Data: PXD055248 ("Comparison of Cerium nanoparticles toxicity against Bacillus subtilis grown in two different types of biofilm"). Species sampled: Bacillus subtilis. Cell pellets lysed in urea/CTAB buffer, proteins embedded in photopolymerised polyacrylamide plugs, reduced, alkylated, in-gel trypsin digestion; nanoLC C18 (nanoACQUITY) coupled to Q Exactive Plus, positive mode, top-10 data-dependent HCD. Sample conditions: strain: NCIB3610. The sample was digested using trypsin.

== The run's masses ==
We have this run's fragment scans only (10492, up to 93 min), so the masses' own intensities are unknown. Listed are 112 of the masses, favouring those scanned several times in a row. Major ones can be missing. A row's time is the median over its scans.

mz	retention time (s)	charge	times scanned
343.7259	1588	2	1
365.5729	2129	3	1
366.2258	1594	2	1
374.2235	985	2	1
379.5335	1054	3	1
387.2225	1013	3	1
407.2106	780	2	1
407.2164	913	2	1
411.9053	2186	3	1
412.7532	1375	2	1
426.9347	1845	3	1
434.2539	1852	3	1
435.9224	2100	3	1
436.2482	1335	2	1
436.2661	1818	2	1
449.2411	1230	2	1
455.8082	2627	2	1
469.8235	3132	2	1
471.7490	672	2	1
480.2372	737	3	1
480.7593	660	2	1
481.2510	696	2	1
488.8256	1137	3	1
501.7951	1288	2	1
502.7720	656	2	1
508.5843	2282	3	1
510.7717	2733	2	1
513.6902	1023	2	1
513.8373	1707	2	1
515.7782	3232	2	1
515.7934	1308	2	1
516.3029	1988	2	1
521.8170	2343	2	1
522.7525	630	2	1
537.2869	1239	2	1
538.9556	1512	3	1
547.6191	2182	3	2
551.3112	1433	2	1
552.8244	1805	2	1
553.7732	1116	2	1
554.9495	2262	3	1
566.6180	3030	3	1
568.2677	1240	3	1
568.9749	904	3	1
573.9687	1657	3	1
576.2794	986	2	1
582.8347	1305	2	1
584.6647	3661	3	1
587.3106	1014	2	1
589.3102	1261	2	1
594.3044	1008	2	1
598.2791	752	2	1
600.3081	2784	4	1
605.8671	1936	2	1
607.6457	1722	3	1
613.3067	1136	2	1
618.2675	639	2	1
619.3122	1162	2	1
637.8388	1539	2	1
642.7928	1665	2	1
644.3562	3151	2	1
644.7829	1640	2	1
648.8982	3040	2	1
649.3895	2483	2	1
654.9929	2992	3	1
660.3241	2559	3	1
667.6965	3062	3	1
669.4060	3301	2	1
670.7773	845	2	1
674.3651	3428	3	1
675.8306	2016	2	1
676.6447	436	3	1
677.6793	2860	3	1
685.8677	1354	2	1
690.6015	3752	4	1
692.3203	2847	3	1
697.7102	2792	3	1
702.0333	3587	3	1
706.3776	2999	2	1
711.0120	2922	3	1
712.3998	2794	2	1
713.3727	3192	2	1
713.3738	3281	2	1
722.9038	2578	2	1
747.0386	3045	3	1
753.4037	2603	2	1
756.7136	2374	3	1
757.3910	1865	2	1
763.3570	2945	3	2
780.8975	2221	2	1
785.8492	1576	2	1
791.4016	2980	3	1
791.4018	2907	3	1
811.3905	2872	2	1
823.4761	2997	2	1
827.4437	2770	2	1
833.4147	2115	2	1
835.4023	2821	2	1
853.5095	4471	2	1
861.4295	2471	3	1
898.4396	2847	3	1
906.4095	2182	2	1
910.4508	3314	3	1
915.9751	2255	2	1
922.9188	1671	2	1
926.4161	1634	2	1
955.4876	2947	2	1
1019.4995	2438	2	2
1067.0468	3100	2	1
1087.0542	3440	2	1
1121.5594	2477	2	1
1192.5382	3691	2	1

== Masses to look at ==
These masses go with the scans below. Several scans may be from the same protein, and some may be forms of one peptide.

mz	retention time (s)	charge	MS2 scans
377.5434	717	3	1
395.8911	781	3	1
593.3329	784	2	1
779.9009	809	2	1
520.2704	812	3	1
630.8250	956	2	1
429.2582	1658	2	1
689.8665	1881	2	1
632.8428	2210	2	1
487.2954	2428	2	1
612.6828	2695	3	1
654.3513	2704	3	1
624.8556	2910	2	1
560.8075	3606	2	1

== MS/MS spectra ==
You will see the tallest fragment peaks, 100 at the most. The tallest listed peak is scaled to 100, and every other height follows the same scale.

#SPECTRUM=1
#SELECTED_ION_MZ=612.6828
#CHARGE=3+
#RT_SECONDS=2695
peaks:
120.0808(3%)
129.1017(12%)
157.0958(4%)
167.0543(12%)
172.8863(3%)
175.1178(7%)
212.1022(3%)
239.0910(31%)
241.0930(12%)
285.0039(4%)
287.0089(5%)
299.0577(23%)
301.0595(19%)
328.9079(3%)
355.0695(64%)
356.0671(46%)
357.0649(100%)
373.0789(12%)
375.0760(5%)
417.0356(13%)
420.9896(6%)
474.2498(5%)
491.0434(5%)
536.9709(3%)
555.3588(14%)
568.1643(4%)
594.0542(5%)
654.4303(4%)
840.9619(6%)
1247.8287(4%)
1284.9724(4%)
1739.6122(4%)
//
Ion assignments: 175.1178 is y_1 +R, 555.3588 is y_5, 654.4303 is y_6 +V, 157.0958 is b_2 +GV, 129.1017 is a_2
Assignment: GVDQIRPLSSEVGLLPR [medium, 75%]
Protein: Polyribonucleotide nucleotidyltransferase (pnp, P50849), if the peptide is right

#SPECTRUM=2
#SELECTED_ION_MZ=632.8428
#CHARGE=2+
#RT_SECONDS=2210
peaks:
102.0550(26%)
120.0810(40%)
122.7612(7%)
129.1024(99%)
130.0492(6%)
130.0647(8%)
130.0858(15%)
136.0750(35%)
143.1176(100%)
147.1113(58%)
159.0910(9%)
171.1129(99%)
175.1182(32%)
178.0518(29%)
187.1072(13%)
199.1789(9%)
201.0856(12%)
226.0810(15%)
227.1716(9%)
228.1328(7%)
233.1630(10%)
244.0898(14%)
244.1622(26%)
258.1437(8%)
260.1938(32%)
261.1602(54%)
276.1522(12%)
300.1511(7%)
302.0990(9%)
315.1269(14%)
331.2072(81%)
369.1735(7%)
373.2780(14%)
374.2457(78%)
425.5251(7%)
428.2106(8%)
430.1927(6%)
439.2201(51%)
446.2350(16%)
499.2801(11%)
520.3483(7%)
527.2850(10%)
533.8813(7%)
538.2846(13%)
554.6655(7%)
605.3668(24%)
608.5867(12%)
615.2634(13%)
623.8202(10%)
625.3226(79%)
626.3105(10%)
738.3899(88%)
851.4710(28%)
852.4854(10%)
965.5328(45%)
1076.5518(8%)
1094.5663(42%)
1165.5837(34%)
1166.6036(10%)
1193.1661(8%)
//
Ion assignments: 147.1113 is y_1 +K, 276.1522 is y_2 +E, 439.2201 is y_3 +Y, 538.2846 is y_4 +V, 625.3226 is y_5 +S, 738.3899 is y_6 +L, 851.4710 is y_7 +L, 965.5328 is y_8 +N, 1094.5663 is y_9 +E, 1165.5837 is y_10 +A, 171.1129 is b_2 +VA, 300.1511 is b_3 +E, 527.2850 is b_5 +NL, 129.1024 is y_1-H2O, 130.0858 is y_1-NH3, 258.1437 is y_2-H2O, 1076.5518 is y_9-H2O, 143.1176 is a_2, 187.1072 is internal-SV, 201.0856 is internal-AE, 226.0810 is internal-EN-H2O, 228.1328 is internal-NL, 244.0898 is internal-EN, 315.1269 is internal-AEN, 428.2106 is internal-AENL, 102.0550 is immonium E, 136.0750 is immonium Y
Assignment: VAENLLSVYEK [high, 99%]
Protein: Spore coat protein SA (cotSA, P46915)

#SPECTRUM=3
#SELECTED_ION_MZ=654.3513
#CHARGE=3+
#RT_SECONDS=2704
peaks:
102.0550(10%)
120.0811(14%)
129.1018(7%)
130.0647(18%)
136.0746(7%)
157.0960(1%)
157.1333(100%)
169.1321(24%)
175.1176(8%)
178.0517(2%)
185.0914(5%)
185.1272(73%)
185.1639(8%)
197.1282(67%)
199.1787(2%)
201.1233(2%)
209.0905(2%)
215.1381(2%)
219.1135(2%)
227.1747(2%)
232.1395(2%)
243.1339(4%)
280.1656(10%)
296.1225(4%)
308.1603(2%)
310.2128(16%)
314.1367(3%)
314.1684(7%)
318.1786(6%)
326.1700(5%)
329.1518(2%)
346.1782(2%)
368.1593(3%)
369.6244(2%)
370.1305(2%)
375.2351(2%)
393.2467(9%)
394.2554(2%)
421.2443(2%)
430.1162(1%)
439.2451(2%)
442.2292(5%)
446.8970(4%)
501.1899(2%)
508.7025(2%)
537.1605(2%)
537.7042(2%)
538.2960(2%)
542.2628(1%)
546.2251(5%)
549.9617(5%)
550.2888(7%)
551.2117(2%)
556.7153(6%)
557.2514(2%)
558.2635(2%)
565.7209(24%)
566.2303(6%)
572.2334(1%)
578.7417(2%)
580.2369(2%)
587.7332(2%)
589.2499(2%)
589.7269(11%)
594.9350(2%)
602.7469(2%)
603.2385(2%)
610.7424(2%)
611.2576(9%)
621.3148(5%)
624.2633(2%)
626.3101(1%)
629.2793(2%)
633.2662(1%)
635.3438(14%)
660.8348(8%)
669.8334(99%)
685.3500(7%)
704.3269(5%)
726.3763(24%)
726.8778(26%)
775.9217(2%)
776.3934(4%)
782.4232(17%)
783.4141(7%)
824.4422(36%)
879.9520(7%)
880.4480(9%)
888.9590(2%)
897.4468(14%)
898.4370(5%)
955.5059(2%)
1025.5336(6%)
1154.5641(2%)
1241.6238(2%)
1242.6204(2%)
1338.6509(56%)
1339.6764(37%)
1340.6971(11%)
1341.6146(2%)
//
Ion assignments: 175.1176 is y_1 +R, 375.2351 is y_3 +TV, 538.2960 is y_4 +Y, 635.3438 is y_5 +P, 318.1786 is y_5^2+, 782.4232 is y_6 +F, 897.4468 is y_7 +D, 1025.5336 is y_8 +K, 1154.5641 is y_9 +E, 1241.6238 is y_10 +S, 621.3148 is y_10^2+, 1338.6509 is y_11 +P, 669.8334 is y_11^2+, 726.3763 is y_12^2+ +I, 775.9217 is y_13^2+ +V, 824.4422 is y_14^2+ +P, 549.9617 is y_14^3+, 888.9590 is y_15^2+ +E, 185.1272 is b_2 +AL, 314.1684 is b_3 +E, 660.8348 is y_11-H2O^2+, 879.9520 is y_15-H2O^2+, 880.4480 is y_15-NH3^2+, 157.1333 is a_2, 157.0960 is internal-PS-CO, 169.1321 is internal-PV-CO, 185.0914 is internal-PS, 197.1282 is internal-PV, 201.1233 is internal-TV, 215.1381 is internal-LE-CO, 243.1339 is internal-LE, 308.1603 is internal-EPV-H2O, 310.2128 is internal-PVI, 326.1700 is internal-EPV, 442.2292 is internal-PSEK, 557.2514 is internal-PSEKD, 704.3269 is internal-PSEKDF, 102.0550 is immonium E, 120.0811 is immonium F, 136.0746 is immonium Y, 726.8778 is y_12^2+ M+1, 1242.6204 is y_10 M+1
Assignment: ALEPVIPSEKDFPYTVR [high, 99%]
Protein: Polyribonucleotide nucleotidyltransferase (pnp, P50849)

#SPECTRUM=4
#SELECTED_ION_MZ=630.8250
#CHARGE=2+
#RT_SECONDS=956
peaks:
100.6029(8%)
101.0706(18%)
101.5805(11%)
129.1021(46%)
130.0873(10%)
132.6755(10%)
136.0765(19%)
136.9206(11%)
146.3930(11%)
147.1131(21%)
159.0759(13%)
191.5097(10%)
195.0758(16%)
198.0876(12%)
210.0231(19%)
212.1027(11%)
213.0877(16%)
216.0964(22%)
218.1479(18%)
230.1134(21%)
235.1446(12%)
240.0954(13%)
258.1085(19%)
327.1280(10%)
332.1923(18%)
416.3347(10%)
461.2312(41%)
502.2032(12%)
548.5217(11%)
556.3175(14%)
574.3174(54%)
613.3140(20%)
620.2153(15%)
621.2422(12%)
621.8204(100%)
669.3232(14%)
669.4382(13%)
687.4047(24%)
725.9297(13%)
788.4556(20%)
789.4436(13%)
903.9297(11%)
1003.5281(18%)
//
Ion assignments: 147.1131 is y_1 +K, 218.1479 is y_2 +A, 332.1923 is y_3 +N, 461.2312 is y_4 +E, 574.3174 is y_5 +I, 687.4047 is y_6 +L, 788.4556 is y_7 +T, 1003.5281 is y_9 +SQ, 258.1085 is b_2 +QE, 129.1021 is y_1-H2O, 130.0873 is y_1-NH3, 556.3175 is y_5-H2O, 240.0954 is b_2-H2O, 327.1280 is b_3-H2O, 669.3232 is b_6-H2O, 101.0706 is a_1, 230.1134 is a_2, 621.8204 is parent-H2O^2+, 198.0876 is internal-SQ-H2O, 216.0964 is internal-SQ
Assignment: QESQTLIENAK [high, 99%]
Protein: ATP synthase subunit b (atpF, P37814)

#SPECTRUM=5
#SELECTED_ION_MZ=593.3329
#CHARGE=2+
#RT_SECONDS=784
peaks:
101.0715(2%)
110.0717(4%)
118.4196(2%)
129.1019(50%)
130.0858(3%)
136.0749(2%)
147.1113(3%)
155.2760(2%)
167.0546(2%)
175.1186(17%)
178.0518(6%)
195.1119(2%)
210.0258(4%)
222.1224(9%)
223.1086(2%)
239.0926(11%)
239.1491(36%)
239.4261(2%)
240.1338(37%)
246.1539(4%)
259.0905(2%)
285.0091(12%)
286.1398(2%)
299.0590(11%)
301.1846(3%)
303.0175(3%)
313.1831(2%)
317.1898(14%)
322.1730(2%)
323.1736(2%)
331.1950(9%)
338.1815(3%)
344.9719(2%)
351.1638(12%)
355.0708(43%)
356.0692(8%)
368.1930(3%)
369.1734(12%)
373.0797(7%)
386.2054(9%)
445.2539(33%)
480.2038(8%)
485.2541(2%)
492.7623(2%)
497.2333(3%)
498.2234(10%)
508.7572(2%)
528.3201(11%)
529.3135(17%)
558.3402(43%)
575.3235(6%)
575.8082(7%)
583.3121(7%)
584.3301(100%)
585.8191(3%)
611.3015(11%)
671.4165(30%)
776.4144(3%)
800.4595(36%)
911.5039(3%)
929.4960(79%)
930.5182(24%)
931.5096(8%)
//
Ion assignments: 175.1186 is y_1 +R, 246.1539 is y_2 +A, 317.1898 is y_3 +A, 445.2539 is y_4 +Q, 558.3402 is y_5 +I, 671.4165 is y_6 +I, 800.4595 is y_7 +E, 929.4960 is y_8 +E, 529.3135 is y_9^2+ +K, 386.2054 is b_3 +QKE, 911.5039 is y_8-H2O, 239.1491 is b_2-H2O, 240.1338 is b_2-NH3, 368.1930 is b_3-H2O, 369.1734 is b_3-NH3, 497.2333 is b_4-H2O, 498.2234 is b_4-NH3, 611.3015 is b_5-NH3, 101.0715 is a_1, 584.3301 is parent-H2O^2+, 259.0905 is internal-EE
Assignment: QKEEIIQAAR [high, 99%]
Protein: ATP synthase subunit b (atpF, P37814)

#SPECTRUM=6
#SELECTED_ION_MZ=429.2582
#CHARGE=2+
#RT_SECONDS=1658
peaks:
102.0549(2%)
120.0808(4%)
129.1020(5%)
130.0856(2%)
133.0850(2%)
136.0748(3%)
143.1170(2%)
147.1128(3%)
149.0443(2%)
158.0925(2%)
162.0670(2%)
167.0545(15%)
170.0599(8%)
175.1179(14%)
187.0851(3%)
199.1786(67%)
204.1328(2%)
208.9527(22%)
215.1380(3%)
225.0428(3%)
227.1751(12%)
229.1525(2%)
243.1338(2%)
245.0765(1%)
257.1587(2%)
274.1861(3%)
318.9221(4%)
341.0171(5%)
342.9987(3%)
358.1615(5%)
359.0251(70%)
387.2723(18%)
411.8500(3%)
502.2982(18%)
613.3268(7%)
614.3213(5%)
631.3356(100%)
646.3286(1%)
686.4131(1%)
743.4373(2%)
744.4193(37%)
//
Ion assignments: 175.1179 is y_1 +R, 274.1861 is y_2 +V, 387.2723 is y_3 +L, 502.2982 is y_4 +D, 631.3356 is y_5 +E, 744.4193 is y_6 +I, 227.1751 is b_2 +II, 158.0925 is y_1-NH3, 257.1587 is y_2-NH3, 613.3268 is y_5-H2O, 614.3213 is y_5-NH3, 199.1786 is a_2, 215.1380 is internal-IE-CO, 243.1338 is internal-IE, 245.0765 is internal-ED, 358.1615 is internal-IED, 102.0549 is immonium E
Assignment: IIEDLVR [high, 99%]
Protein: Polyribonucleotide nucleotidyltransferase (pnp, P50849)

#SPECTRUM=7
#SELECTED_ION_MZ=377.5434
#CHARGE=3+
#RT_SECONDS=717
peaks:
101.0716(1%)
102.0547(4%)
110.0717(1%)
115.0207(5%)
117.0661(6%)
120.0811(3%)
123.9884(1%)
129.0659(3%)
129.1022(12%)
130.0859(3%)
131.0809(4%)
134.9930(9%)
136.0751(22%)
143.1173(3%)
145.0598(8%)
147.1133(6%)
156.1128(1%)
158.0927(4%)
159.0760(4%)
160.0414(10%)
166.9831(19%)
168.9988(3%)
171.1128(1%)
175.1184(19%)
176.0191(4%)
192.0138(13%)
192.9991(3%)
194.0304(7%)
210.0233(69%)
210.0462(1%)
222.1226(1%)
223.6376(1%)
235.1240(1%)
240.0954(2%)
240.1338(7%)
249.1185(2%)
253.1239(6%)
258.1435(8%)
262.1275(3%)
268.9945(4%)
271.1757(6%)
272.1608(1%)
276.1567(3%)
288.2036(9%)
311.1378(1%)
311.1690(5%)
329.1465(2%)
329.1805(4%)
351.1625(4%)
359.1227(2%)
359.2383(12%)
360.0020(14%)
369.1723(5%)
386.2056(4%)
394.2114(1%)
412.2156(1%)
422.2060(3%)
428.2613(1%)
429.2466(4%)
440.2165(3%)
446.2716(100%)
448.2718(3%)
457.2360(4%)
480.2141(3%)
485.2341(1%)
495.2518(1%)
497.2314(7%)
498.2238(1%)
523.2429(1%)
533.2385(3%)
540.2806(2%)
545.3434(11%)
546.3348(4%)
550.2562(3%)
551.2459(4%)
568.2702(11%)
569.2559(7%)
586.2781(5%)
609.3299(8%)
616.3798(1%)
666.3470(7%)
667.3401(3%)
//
Ion assignments: 175.1184 is y_1 +R, 288.2036 is y_2 +L, 359.2383 is y_3 +A, 446.2716 is y_4 +S, 223.6376 is y_4^2+, 545.3434 is y_5 +V, 616.3798 is y_6 +A, 258.1435 is b_2 +EK, 586.2781 is b_5 +EQA, 422.2060 is b_8^2+ +VSA, 158.0927 is y_1-NH3, 271.1757 is y_2-NH3, 428.2613 is y_4-H2O, 429.2466 is y_4-NH3, 240.1338 is b_2-H2O, 369.1723 is b_3-H2O, 497.2314 is b_4-H2O, 498.2238 is b_4-NH3, 249.1185 is b_4-H2O^2+, 568.2702 is b_5-H2O, 569.2559 is b_5-NH3, 667.3401 is b_6-H2O, 102.0547 is a_1, 131.0809 is internal-SA-CO, 143.1173 is internal-AV-CO, 159.0760 is internal-SA, 171.1128 is internal-AV, 272.1608 is internal-SAL, 329.1465 is internal-EQA, 329.1805 is internal-AVSA, 457.2360 is internal-KEQA, 101.0716 is immonium Q
Assignment: EKEQAVSALR [high, 99%]
Protein: ATP synthase subunit b (atpF, P37814)

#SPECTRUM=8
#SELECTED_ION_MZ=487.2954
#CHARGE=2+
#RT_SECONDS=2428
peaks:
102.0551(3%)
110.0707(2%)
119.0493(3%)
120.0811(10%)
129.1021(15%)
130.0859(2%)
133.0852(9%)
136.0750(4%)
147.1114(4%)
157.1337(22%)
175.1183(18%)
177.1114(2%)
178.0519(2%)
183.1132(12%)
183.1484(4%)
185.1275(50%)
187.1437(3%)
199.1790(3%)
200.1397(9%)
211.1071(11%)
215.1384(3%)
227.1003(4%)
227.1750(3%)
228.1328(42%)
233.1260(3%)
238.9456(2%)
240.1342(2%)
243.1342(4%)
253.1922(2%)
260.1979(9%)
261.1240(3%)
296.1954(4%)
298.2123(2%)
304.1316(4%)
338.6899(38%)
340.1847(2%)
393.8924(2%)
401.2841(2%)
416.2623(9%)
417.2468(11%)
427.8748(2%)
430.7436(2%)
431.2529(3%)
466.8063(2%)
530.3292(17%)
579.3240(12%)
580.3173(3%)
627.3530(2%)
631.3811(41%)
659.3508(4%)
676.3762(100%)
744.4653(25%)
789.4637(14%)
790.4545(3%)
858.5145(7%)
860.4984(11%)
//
Ion assignments: 175.1183 is y_1 +R, 416.2623 is y_3 +LQ, 579.3240 is y_4 +Y, 676.3762 is y_5 +P, 338.6899 is y_5^2+, 789.4637 is y_6 +L, 860.4984 is y_7 +A, 185.1275 is b_2 +LA, 298.2123 is b_3 +L, 659.3508 is y_5-NH3, 157.1337 is a_2, 233.1260 is internal-PY-CO, 261.1240 is internal-PY, 136.0750 is immonium Y
Assignment: LALPYLQR [high, 99%]
Protein: TPR repeat-containing protein YrrB (yrrB, O34452)

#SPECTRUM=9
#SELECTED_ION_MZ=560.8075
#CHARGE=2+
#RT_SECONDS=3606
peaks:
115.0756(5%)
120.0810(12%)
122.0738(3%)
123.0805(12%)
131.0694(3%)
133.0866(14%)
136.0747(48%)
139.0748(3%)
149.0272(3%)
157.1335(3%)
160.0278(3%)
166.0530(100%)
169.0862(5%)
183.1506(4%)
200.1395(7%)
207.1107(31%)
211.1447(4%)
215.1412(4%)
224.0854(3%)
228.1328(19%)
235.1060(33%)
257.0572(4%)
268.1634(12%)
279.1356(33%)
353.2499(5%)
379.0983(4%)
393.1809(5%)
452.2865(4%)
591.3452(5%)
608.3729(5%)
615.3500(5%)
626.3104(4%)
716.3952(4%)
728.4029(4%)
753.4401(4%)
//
Ion assignments: 166.0530 is y_1 +M[+15.9949], 279.1356 is y_2 +I, 393.1809 is y_3 +N, 716.3952 is y_6 +PLL, 235.1060 is b_2 +YA, 615.3500 is b_6, 207.1107 is a_2, 200.1395 is internal-LN-CO, 211.1447 is internal-PL, 228.1328 is internal-LN, 268.1634 is internal-LGP, 136.0747 is immonium Y
Assignment: YALGPLLNIM[+15.9949] [high, 99%]
Protein: ATP synthase subunit b (atpF, P37814)

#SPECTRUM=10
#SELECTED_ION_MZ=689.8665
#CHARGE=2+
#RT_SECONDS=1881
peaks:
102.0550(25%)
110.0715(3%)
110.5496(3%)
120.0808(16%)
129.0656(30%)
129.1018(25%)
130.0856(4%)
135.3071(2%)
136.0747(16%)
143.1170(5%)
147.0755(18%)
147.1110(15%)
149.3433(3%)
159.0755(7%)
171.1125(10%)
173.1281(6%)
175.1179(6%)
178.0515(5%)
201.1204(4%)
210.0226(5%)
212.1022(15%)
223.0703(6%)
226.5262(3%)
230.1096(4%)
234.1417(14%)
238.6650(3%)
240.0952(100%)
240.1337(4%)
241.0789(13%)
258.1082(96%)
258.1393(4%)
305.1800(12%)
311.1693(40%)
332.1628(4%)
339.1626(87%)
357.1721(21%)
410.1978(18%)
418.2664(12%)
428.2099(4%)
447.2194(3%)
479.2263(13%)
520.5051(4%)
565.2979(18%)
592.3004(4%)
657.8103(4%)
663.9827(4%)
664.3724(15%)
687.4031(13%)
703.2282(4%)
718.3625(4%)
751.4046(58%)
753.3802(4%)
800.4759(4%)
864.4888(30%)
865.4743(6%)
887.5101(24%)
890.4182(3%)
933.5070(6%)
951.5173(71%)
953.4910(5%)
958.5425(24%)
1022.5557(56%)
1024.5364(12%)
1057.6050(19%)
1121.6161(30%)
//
Ion assignments: 147.1110 is y_1 +K, 234.1417 is y_2 +S, 305.1800 is y_3 +A, 418.2664 is y_4 +I, 565.2979 is y_5 +M[+15.9949], 664.3724 is y_6 +V, 751.4046 is y_7 +S, 864.4888 is y_8 +L, 951.5173 is y_9 +S, 1022.5557 is y_10 +A, 1121.6161 is y_11 +V, 258.1082 is b_2 +EQ, 357.1721 is b_3 +V, 428.2099 is b_4 +A, 129.1018 is y_1-H2O, 130.0856 is y_1-NH3, 687.4031 is y_7-CH4SO, 933.5070 is y_9-H2O, 240.0952 is b_2-H2O, 241.0789 is b_2-NH3, 339.1626 is b_3-H2O, 410.1978 is b_4-H2O, 102.0550 is a_1, 230.1096 is a_2, 143.1170 is internal-VA-CO, 159.0755 is internal-AS, 171.1125 is internal-VA, 332.1628 is internal-M[+15.9949]IA
Assignment: EQVASLSVM[+15.9949]IASK [high, 99%]
Protein: ATP synthase subunit b (atpF, P37814)

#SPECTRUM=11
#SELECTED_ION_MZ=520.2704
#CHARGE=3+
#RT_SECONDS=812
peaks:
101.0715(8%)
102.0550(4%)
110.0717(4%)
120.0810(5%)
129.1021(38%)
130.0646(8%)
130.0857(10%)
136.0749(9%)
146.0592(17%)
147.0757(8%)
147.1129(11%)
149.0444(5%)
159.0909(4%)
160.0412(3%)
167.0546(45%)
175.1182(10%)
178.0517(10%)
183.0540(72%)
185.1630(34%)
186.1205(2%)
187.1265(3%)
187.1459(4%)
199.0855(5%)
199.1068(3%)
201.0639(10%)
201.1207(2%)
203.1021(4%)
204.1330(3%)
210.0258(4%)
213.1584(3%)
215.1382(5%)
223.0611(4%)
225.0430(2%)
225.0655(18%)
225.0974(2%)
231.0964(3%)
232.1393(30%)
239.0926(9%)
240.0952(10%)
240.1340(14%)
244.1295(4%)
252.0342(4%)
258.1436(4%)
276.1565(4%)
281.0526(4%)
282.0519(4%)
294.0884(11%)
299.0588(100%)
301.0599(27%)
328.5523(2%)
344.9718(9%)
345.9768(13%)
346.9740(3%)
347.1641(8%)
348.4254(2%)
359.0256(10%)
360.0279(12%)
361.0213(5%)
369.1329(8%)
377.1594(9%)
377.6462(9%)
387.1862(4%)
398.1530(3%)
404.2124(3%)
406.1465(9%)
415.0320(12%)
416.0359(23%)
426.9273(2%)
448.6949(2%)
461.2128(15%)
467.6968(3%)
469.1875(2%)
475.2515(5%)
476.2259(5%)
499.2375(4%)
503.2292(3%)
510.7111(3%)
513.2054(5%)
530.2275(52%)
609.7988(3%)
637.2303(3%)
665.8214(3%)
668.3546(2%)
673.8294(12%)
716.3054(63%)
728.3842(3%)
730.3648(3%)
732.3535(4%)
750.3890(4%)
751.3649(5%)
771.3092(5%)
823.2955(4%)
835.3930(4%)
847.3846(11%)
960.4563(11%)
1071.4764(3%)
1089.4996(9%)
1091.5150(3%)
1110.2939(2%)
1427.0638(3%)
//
Ion assignments: 147.1129 is y_1 +K, 276.1565 is y_2 +E, 404.2124 is y_3 +Q, 475.2515 is y_4 +A, 732.3535 is y_6 +EQ, 847.3846 is y_7 +D, 960.4563 is y_8 +L, 1089.4996 is y_9 +E, 673.8294 is y_11^2+ +EK, 730.3648 is y_12^2+ +I, 213.1584 is b_2 +VI, 129.1021 is y_1-H2O, 130.0857 is y_1-NH3, 258.1436 is y_2-H2O, 387.1862 is y_3-NH3, 1071.4764 is y_9-H2O, 185.1630 is a_2, 101.0715 is immonium Q, 102.0550 is immonium E
Assignment: VIEKELDEQAQEK [fairly high, 90%]
Protein: ATP synthase subunit b (atpF, P37814)

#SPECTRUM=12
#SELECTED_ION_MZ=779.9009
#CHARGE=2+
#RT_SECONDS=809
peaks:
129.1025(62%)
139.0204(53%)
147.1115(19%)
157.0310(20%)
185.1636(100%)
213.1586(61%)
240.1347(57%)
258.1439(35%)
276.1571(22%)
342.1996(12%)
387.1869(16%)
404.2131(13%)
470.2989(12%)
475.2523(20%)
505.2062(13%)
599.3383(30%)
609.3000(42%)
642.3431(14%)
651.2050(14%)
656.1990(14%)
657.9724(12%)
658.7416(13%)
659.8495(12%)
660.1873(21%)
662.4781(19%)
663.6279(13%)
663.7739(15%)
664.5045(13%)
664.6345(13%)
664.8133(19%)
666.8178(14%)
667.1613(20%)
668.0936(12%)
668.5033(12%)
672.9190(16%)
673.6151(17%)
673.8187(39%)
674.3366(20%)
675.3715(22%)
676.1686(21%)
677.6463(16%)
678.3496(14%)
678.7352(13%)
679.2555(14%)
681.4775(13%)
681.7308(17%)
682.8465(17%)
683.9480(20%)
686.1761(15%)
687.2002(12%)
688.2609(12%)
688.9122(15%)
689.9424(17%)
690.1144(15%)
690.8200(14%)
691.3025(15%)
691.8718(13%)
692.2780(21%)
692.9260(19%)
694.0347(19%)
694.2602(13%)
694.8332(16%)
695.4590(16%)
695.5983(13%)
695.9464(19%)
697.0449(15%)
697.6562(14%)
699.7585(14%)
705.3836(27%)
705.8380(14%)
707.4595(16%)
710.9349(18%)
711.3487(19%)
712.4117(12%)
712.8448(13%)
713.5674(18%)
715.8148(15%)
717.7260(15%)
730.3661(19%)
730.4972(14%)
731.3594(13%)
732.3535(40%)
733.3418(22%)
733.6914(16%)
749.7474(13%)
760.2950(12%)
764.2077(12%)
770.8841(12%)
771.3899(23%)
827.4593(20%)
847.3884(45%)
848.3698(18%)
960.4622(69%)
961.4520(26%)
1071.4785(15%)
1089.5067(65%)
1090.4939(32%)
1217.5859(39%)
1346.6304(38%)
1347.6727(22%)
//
The same neutral mass as scan 11, in a different charge state and at about the same time. The peaks in common include that scan's y_3, y_4, y_6, y_7, y_8, y_9, y_11^2+ and y_12^2+.
Ion assignments: 147.1115 is y_1 +K, 276.1571 is y_2 +E, 404.2131 is y_3 +Q, 475.2523 is y_4 +A, 732.3535 is y_6 +EQ, 847.3884 is y_7 +D, 960.4622 is y_8 +L, 1089.5067 is y_9 +E, 1217.5859 is y_10 +K, 609.3000 is y_10^2+, 1346.6304 is y_11 +E, 673.8187 is y_11^2+, 730.3661 is y_12^2+ +I, 213.1586 is b_2 +VI, 342.1996 is b_3 +E, 470.2989 is b_4 +K, 599.3383 is b_5 +E, 712.4117 is b_6 +L, 827.4593 is b_7 +D, 129.1025 is y_1-H2O, 258.1439 is y_2-H2O, 387.1869 is y_3-NH3, 1071.4785 is y_9-H2O, 664.8133 is y_11-H2O^2+, 185.1636 is a_2, 770.8841 is parent-H2O^2+, 771.3899 is parent-NH3^2+
Assignment: VIEKELDEQAQEK [high, 99%]
Protein: ATP synthase subunit b (atpF, P37814)

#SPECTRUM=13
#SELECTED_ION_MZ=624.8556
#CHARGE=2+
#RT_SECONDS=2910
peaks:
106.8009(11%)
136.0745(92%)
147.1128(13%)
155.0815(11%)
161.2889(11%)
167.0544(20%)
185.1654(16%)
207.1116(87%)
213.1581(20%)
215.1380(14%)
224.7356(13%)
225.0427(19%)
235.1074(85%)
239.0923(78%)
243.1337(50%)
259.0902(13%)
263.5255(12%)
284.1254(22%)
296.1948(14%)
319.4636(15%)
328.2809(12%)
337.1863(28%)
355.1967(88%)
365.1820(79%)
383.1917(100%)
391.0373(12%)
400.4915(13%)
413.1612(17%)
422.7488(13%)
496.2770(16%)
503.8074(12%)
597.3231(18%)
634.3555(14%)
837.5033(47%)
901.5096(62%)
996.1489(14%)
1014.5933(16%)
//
Ion assignments: 147.1128 is y_1 +K, 634.3555 is y_5, 422.7488 is y_7^2+ +PL, 901.5096 is y_8 +G, 1014.5933 is y_9 +L, 235.1074 is b_2 +YA, 207.1116 is a_2, 136.0745 is immonium Y
Assignment: YALGPLLNIM[+15.9949]K [high, 99%]
Protein: ATP synthase subunit b (atpF, P37814)

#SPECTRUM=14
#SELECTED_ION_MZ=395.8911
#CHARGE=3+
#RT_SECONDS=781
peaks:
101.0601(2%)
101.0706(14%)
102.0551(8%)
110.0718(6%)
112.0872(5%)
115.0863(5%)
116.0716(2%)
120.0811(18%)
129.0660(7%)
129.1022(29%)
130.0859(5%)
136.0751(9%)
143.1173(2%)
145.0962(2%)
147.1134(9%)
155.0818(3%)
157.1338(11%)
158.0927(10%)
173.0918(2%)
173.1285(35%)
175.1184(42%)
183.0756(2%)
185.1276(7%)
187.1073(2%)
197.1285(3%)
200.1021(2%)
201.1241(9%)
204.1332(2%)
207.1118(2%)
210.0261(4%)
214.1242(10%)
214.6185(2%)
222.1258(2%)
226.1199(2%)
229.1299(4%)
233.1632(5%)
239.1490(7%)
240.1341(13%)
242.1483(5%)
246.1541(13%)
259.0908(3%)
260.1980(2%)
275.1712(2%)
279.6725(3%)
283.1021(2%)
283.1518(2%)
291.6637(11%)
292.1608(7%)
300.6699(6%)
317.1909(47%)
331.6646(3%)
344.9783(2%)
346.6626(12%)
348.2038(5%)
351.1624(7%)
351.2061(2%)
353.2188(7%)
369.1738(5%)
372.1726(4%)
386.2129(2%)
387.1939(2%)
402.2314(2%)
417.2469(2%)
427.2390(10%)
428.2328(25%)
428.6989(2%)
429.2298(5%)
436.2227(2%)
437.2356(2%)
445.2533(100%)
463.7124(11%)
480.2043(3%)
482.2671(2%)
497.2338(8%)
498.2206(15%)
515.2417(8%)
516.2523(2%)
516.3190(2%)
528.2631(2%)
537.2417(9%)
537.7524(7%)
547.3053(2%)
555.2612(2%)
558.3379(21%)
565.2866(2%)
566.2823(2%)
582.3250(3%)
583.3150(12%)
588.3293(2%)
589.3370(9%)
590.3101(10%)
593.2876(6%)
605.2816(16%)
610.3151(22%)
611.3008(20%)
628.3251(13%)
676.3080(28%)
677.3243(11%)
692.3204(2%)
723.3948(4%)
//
Same neutral mass as scan 5, at another charge and at about the same time. Shared peaks include scan 5's y_1, y_2, y_3, y_4 and y_5.
Ion assignments: 175.1184 is y_1 +R, 246.1541 is y_2 +A, 317.1909 is y_3 +A, 445.2533 is y_4 +Q, 558.3379 is y_5 +I, 279.6725 is y_5^2+, 515.2417 is b_4, 628.3251 is b_5 +I, 158.0927 is y_1-NH3, 229.1299 is y_2-NH3, 427.2390 is y_4-H2O, 214.6185 is y_4-NH3^2+, 239.1490 is b_2-H2O, 240.1341 is b_2-NH3, 120.0811 is b_2-H2O^2+, 369.1738 is b_3-NH3, 497.2338 is b_4-H2O, 498.2206 is b_4-NH3, 610.3151 is b_5-H2O, 611.3008 is b_5-NH3, 723.3948 is b_6-H2O, 101.0706 is a_1, 200.1021 is internal-QA, 242.1483 is internal-IQ, 259.0908 is internal-EE, 372.1726 is internal-EEI, 102.0551 is immonium E, 112.0872 is immonium R-NH3
Assignment: QKEEIIQAAR [high, 99%]
Protein: ATP synthase subunit b (atpF, P37814)

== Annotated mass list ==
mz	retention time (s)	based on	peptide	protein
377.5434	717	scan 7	EKEQAVSALR	atpF
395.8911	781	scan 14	QKEEIIQAAR	atpF
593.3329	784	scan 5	QKEEIIQAAR	atpF
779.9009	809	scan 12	VIEKELDEQAQEK	atpF
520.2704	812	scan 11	VIEKELDEQAQEK	atpF
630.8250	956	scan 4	QESQTLIENAK	atpF
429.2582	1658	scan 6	IIEDLVR	pnp
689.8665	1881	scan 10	EQVASLSVM[+15.9949]IASK	atpF
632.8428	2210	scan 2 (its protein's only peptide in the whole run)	VAENLLSVYEK	cotSA (rests on one peptide)
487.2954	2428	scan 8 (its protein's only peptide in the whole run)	LALPYLQR	yrrB (rests on one peptide)
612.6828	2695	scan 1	GVDQIRPLSSEVGLLPR (uncertain)	pnp, if the peptide is right
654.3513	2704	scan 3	ALEPVIPSEKDFPYTVR	pnp
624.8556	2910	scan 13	YALGPLLNIM[+15.9949]K	atpF
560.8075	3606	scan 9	YALGPLLNIM[+15.9949]	atpF

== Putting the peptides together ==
- Scans 3 and 6: 2 peptides of Polyribonucleotide nucleotidyltransferase (pnp, P50849). These scans cover residues 411-427 and 612-618 of its 705 residues. Scan 1 may belong here too.
- Scans 4, 5, 7, 9, 10, 11, 12, 13 and 14: 7 peptides of ATP synthase subunit b (atpF, P37814). These scans cover residues 34-44, 80-90, 96-105 and 122-157 of its 170 residues.